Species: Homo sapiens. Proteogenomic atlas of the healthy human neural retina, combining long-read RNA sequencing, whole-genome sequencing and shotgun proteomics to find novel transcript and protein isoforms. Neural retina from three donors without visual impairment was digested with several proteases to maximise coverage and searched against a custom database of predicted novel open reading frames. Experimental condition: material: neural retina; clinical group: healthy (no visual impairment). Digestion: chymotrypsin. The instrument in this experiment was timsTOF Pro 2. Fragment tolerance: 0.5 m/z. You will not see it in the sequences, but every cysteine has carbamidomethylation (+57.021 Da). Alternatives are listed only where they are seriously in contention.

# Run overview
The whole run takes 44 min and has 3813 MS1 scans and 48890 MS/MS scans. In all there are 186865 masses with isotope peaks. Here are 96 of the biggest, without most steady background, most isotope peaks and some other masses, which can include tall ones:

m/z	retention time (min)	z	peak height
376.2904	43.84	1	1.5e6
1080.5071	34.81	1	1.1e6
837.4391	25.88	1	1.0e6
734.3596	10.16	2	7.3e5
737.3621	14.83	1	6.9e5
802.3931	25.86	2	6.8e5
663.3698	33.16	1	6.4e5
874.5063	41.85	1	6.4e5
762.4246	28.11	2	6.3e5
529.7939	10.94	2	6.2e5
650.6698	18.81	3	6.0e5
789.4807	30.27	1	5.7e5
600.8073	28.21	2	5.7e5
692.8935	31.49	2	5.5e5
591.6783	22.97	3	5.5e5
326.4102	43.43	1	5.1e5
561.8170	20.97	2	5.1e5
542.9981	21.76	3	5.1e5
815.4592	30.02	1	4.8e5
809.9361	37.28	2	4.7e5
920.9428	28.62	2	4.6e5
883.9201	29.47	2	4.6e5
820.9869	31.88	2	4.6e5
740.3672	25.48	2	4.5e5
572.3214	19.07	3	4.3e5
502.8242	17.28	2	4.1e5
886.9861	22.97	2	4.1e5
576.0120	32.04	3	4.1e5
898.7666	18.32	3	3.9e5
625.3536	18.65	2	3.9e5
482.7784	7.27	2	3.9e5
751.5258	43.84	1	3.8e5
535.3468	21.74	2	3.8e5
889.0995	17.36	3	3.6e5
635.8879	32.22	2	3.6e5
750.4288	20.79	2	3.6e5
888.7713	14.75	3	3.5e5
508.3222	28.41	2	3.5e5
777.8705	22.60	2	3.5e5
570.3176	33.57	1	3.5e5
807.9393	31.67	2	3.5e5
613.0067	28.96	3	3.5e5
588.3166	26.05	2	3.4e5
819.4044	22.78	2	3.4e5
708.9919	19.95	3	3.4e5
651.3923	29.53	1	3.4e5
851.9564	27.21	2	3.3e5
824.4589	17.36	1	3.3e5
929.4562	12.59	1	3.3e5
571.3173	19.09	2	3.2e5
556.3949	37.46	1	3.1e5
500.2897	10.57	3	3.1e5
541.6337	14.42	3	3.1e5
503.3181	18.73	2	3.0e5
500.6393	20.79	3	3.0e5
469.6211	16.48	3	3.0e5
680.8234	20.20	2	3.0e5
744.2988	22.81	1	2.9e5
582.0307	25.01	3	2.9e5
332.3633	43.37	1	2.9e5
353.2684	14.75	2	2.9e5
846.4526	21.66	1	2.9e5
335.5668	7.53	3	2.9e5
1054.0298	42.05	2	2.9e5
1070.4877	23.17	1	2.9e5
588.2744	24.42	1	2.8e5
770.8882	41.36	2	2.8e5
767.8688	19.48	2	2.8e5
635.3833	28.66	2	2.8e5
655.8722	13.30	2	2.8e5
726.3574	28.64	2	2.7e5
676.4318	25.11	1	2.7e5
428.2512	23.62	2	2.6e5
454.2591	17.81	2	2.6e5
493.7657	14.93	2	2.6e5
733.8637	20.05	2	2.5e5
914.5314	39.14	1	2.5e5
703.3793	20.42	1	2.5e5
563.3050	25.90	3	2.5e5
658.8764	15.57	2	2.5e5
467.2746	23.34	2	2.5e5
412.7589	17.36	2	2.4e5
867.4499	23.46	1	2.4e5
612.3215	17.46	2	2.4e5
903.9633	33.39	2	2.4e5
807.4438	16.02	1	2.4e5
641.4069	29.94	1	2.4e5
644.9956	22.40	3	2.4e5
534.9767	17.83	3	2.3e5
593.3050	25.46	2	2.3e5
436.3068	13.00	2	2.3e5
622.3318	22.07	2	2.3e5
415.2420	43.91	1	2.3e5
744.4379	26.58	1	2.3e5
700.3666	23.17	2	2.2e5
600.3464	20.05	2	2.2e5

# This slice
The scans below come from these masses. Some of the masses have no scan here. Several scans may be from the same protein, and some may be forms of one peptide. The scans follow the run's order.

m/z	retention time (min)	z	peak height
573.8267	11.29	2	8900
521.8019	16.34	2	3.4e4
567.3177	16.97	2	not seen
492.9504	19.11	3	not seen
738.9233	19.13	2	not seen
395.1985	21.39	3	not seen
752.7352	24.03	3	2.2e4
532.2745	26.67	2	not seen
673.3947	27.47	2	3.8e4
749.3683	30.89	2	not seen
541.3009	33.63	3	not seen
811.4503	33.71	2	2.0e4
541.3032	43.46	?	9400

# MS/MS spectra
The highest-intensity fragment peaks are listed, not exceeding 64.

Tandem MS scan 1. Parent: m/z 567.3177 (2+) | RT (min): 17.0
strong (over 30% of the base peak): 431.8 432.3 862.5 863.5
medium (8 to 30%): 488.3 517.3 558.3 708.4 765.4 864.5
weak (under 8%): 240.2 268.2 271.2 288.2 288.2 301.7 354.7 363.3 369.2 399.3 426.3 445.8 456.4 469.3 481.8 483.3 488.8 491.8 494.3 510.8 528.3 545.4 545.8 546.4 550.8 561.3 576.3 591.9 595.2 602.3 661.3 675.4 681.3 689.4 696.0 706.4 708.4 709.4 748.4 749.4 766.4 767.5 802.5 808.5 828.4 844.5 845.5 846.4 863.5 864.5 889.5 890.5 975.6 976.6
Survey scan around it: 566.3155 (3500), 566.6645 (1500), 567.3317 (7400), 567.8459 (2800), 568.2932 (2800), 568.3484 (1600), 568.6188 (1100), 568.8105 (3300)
Assigned peaks:
y2	288.2
y4	545.4
y5	708.4
y6	765.4
y7	862.5
y7²⁺	431.8
y8	975.6
y8²⁺	488.3
b4	369.2
b5	426.3
b8	846.4
y2-NH3	271.2
y3-H2O	399.3
y4-NH3	528.3
y6-NH3	748.4
y7-H2O	844.5
b8-H2O	828.4
a6	561.3
a7	689.4
prec-H2O²⁺	558.3
y6 13C	766.4
y7 13C	863.5
Peptide call: TGLPGYKEIR (confidence 99%)

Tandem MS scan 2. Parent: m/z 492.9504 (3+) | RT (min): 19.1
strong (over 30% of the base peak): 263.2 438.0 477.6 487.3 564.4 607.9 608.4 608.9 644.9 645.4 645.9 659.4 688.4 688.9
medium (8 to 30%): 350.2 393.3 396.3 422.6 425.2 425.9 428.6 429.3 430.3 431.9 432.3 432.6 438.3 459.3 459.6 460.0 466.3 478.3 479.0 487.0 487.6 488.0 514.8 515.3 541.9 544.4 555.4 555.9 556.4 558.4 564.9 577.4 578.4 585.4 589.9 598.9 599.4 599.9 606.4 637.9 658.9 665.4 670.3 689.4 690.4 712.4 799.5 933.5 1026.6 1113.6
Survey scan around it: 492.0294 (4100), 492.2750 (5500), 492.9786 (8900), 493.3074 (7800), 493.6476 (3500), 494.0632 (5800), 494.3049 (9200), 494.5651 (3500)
Assigned peaks:
y2	263.2
y3	350.2
y5	577.4
y8	933.5
y11²⁺	644.9
y12²⁺	688.4
b5	544.4
b6	659.4
b9²⁺	514.8
b10²⁺	564.4
b11²⁺	607.9
b12³⁺	438.0
prec-H2O³⁺	487.3
Peptide call: TSKVKDQLKVSPF (confidence 99%)

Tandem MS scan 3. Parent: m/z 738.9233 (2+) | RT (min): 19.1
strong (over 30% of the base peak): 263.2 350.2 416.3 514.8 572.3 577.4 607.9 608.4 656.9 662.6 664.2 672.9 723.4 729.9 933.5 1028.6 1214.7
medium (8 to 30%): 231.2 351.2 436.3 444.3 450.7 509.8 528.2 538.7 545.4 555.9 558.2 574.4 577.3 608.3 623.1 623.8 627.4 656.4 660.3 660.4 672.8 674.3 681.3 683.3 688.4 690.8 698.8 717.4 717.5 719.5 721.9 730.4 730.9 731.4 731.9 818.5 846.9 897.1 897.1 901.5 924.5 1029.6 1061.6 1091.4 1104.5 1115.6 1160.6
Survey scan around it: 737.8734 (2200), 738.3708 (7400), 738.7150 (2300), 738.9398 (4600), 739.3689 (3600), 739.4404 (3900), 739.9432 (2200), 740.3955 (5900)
The same neutral mass as scan 2, in a different charge state and at about the same time. Recurring here: scan 2's b9²⁺, b11²⁺, y2, y3, y5, y8 and y12²⁺.
Assigned peaks:
y2	263.2
y3	350.2
y5	577.4
y7	818.5
y8	933.5
y9	1061.6
y10	1160.6
y12²⁺	688.4
b4	416.3
b9	1028.6
b9²⁺	514.8
b11	1214.7
b11²⁺	607.9
prec-H2O²⁺	729.9
y3 13C	351.2
b9 13C	1029.6
Peptide call: TSKVKDQLKVSPF (confidence 99%)

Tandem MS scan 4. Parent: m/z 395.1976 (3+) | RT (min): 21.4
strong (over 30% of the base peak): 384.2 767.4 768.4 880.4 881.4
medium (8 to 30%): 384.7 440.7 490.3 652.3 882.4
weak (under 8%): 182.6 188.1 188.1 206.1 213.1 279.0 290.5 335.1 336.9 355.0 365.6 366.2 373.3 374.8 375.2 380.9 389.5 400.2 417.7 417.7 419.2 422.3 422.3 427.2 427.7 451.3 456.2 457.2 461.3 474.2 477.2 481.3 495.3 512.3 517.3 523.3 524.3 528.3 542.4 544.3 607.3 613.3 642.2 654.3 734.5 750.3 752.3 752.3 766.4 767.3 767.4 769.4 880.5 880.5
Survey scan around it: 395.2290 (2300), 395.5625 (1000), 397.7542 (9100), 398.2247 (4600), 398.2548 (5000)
Assigned peaks:
b3	422.3
b4	523.3
b5	652.3
b6	767.4
b6²⁺	384.2
b7	880.4
b7²⁺	440.7
b8²⁺	490.3
Peptide call: RHQTEDLVW (confidence 99%)

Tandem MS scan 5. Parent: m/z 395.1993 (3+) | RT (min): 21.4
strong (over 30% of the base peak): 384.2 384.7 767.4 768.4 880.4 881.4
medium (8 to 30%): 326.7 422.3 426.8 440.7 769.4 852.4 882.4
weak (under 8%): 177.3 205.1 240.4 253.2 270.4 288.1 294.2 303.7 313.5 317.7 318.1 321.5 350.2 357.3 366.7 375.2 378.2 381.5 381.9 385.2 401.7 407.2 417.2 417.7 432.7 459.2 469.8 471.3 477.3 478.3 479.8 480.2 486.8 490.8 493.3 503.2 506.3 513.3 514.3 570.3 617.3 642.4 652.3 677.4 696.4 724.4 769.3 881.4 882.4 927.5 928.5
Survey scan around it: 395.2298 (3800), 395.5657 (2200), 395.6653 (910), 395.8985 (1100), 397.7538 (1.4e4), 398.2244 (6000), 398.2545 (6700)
The same precursor as scan 4 and at about the same time. Shared peaks include that scan's b3, b5, b6, b6²⁺, b7 and b7²⁺.
Assigned peaks:
y1	205.1
y3	417.2
b2	294.2
b3	422.3
b5	652.3
b5²⁺	326.7
b6	767.4
b6²⁺	384.2
b7	880.4
b7²⁺	440.7
a7	852.4
b6 13C	768.4
b7 13C	881.4
Peptide call: RHQTEDLVW (confidence 99%)

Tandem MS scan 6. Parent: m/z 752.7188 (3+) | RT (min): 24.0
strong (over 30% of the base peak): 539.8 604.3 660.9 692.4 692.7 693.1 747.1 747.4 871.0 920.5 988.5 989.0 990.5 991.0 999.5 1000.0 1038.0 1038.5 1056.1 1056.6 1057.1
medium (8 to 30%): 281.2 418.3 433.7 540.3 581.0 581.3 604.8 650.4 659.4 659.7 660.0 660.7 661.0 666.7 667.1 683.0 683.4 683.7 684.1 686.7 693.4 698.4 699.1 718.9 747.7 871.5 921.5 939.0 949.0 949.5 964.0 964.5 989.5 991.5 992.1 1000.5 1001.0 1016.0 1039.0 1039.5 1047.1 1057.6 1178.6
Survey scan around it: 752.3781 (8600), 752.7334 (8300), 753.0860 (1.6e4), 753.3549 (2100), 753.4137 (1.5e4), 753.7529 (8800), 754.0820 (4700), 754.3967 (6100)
Assigned peaks:
y2	281.2
y10	1178.6
y17²⁺	964.0
b8²⁺	433.7
b10²⁺	539.8
b11²⁺	604.3
b12²⁺	660.9
b17²⁺	939.0
b18²⁺	988.5
b19²⁺	1038.5
b19³⁺	692.7
prec-H2O³⁺	747.1
Peptide call: SNKVENHGLVELDDKPTVVY (confidence 90%)

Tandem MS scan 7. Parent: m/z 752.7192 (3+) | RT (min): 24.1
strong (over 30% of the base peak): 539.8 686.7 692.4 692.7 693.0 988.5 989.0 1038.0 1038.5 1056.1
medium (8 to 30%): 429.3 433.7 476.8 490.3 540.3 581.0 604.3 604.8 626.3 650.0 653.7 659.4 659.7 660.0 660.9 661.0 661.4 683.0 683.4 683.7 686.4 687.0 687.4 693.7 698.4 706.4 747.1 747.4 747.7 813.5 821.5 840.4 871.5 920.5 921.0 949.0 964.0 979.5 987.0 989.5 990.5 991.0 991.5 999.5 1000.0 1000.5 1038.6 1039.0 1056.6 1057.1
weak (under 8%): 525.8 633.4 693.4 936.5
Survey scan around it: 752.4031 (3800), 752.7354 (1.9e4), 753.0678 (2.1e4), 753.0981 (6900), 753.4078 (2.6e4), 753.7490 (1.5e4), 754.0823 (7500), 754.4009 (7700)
The same precursor as scan 6 and at about the same time. Recurring here: that scan's b8²⁺, b10²⁺, b18²⁺, b19²⁺, b19³⁺ and y17²⁺.
Assigned peaks:
y6	706.4
y7	821.5
y8	936.5
y17²⁺	964.0
b4	429.3
b8²⁺	433.7
b9	979.5
b9²⁺	490.3
b10²⁺	539.8
b18²⁺	988.5
b19²⁺	1038.0
b19³⁺	692.4
Peptide call: SNKVENHGLVELDDKPTVVY (confidence 99%)

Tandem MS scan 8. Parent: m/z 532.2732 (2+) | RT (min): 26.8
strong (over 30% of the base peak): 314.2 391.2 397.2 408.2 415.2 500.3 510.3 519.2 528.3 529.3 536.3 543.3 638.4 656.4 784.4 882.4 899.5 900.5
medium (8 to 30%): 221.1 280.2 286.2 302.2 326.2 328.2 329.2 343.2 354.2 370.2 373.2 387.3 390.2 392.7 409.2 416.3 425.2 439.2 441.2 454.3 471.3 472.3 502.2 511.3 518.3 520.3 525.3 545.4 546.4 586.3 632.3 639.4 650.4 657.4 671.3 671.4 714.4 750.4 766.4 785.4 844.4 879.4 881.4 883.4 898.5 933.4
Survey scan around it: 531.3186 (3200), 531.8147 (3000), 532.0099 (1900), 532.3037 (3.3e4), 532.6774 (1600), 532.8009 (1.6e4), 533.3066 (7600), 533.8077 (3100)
Assigned peaks:
y2	280.2
y3	408.2
y4	536.3
y6	750.4
y7	879.4
b3	314.2
b4	415.2
b5	528.3
b6	656.4
b7	784.4
b8	898.5
y3-H2O	390.2
y5-NH3	632.3
y8-NH3	933.4
b4-H2O	397.2
b5-H2O	510.3
b6-H2O	638.4
b7-H2O	766.4
b8-NH3	881.4
a3	286.2
a4	387.3
y3 13C	409.2
b4 13C	416.3
b5-H2O 13C	511.3
b6 13C	657.4
b7 13C	785.4
Peptide call: IAETLQQNF (confidence 99%)

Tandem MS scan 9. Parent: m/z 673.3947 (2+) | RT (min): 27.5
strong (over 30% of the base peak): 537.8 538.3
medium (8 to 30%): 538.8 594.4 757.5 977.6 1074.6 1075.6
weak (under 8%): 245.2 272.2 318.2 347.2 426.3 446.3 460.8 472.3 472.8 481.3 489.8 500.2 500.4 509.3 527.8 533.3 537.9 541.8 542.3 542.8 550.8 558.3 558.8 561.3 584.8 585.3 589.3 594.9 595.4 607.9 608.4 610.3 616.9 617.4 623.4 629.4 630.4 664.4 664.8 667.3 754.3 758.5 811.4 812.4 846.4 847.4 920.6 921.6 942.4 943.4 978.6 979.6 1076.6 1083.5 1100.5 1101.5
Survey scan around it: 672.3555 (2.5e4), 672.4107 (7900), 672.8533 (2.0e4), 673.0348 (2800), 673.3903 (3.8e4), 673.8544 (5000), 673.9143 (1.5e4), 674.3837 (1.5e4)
Compared with scan 1, this peptide measures about 212.15 Da heavier. Recurring here: that scan's b8. Moved by the same mass: that scan's y2 to 500.4 (y4 here), y4 to 757.5 (y6 here), y5 to 920.6 (y7 here), y6 to 977.6 (y8 here), y7 to 1074.6 (y9 here).
Assigned peaks:
y4	500.4
y5	629.4
y6	757.5
y7	920.6
y8	977.6
y9	1074.6
y9²⁺	537.8
y10²⁺	594.4
b3	272.2
b6	589.3
b8	846.4
b9-NH3	942.4
prec-H2O²⁺	664.4
y5 13C	630.4
y6 13C	758.5
b8 13C	847.4
b9-NH3 13C	943.4
y8 13C	978.6
y9 13C	1075.6
Peptide call: TGLPGYKEIRVL (confidence 99%)

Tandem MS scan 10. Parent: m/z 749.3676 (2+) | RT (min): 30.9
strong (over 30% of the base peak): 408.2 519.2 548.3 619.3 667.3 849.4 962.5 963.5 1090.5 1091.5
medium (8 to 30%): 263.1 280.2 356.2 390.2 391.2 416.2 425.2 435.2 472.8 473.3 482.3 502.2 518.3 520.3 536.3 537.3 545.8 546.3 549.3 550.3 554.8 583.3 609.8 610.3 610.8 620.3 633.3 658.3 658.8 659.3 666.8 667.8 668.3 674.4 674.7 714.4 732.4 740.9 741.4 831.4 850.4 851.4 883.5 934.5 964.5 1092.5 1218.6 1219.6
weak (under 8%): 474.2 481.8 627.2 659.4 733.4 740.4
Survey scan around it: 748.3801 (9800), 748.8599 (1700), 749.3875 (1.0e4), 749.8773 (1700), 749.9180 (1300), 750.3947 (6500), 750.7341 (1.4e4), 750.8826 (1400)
Relative to scan 8, this peptide measures about 434.19 Da heavier. Shared peaks include scan 8's y2, y3 and y4. Shifted by that mass: scan 8's b4 to 849.4 (b7 here), b5 to 962.5 (b8 here), b6 to 1090.5 (b9 here), b7 to 1218.6 (b10 here).
Assigned peaks:
y2	280.2
y3	408.2
y4	536.3
b3	435.2
b4	548.3
b5	619.3
b7	849.4
b8	962.5
b8²⁺	481.8
b9	1090.5
b10	1218.6
y2-NH3	263.1
y3-H2O	390.2
y3-NH3	391.2
y4-H2O	518.3
y4-NH3	519.2
y6-H2O	732.4
b7-H2O	831.4
a8	934.5
prec-H2O²⁺	740.4
y4 13C	537.3
b4 13C	549.3
b5 13C	620.3
b7 13C	850.4
b8 13C	963.5
b10 13C	1219.6
Peptide call: RDYIAETLQQNF (confidence 99%)

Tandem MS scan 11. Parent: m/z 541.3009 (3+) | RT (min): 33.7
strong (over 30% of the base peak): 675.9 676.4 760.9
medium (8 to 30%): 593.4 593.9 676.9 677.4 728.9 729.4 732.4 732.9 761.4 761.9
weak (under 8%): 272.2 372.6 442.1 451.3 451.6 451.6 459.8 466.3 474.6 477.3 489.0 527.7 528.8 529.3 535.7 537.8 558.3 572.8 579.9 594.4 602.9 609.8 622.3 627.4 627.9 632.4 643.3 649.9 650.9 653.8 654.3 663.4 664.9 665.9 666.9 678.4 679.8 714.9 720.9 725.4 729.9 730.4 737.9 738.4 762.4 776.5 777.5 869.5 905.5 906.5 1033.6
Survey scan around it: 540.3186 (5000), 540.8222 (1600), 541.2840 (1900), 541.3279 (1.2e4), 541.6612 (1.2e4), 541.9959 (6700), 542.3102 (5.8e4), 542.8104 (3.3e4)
Relative to scan 9, this peptide measures about 276.11 Da heavier. Recurring here: scan 9's b3. Shifted by that mass, divided by the ion's charge: that scan's y4 to 776.5 (y6 here), y5 to 905.5 (y7 here), y6 to 1033.6 (y8 here), y9²⁺ to 675.9 (y11²⁺ here), y10²⁺ to 732.4 (y12²⁺ here).
Assigned peaks:
y5	663.4
y6	776.5
y7	905.5
y8	1033.6
y10²⁺	627.4
y11²⁺	675.9
y12²⁺	732.4
y13²⁺	760.9
b3	272.2
b10²⁺	558.3
b13²⁺	728.9
y6 13C	777.5
y7 13C	906.5
Peptide call: TGLPGYKEIRVLEF (confidence 99%)

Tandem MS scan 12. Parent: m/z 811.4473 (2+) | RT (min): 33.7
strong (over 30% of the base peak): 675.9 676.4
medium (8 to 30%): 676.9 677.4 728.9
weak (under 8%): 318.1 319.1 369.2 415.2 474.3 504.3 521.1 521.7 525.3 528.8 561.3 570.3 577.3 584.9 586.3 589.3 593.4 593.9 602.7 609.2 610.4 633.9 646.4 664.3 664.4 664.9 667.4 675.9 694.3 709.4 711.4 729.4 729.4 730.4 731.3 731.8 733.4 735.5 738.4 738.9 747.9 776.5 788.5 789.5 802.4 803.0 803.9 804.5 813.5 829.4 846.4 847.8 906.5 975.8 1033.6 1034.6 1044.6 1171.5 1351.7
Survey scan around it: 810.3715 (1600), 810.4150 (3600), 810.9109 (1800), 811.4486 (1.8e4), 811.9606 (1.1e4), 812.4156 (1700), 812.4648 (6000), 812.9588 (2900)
Same neutral mass as scan 11, in a different charge state and at about the same time. Recurring here: scan 11's b13²⁺, y6, y8 and y11²⁺.
Assigned peaks:
y6	776.5
y8	1033.6
y11²⁺	675.9
b4	369.2
b6	589.3
b8	846.4
b13²⁺	728.9
y5-NH3	646.4
b8-NH3	829.4
a6	561.3
y8 13C	1034.6
Peptide call: TGLPGYKEIRVLEF (confidence 90%)

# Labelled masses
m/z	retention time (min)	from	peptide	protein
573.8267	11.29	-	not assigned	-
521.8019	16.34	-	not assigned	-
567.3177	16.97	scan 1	TGLPGYKEIR	IMPG2
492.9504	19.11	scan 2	TSKVKDQLKVSPF	IMPG2
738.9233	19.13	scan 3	TSKVKDQLKVSPF	IMPG2
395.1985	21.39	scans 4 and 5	RHQTEDLVW	IMPG2
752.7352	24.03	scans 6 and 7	SNKVENHGLVELDDKPTVVY	IMPG2
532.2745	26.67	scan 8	IAETLQQNF	IMPG2
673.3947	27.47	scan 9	TGLPGYKEIRVL	IMPG2
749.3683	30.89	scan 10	RDYIAETLQQNF	IMPG2
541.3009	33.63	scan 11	TGLPGYKEIRVLEF	IMPG2
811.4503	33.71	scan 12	TGLPGYKEIRVLEF	IMPG2
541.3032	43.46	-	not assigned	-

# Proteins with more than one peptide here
- Scans 1, 2, 3, 4, 5, 6, 7, 8, 9, 10, 11 and 12: 8 peptides of Interphotoreceptor matrix proteoglycan 2 (IMPG2, Q9BZV3). These scans cover residues 282-295, 330-349, 355-366, 390-398 and 573-585 of its 1241 residues.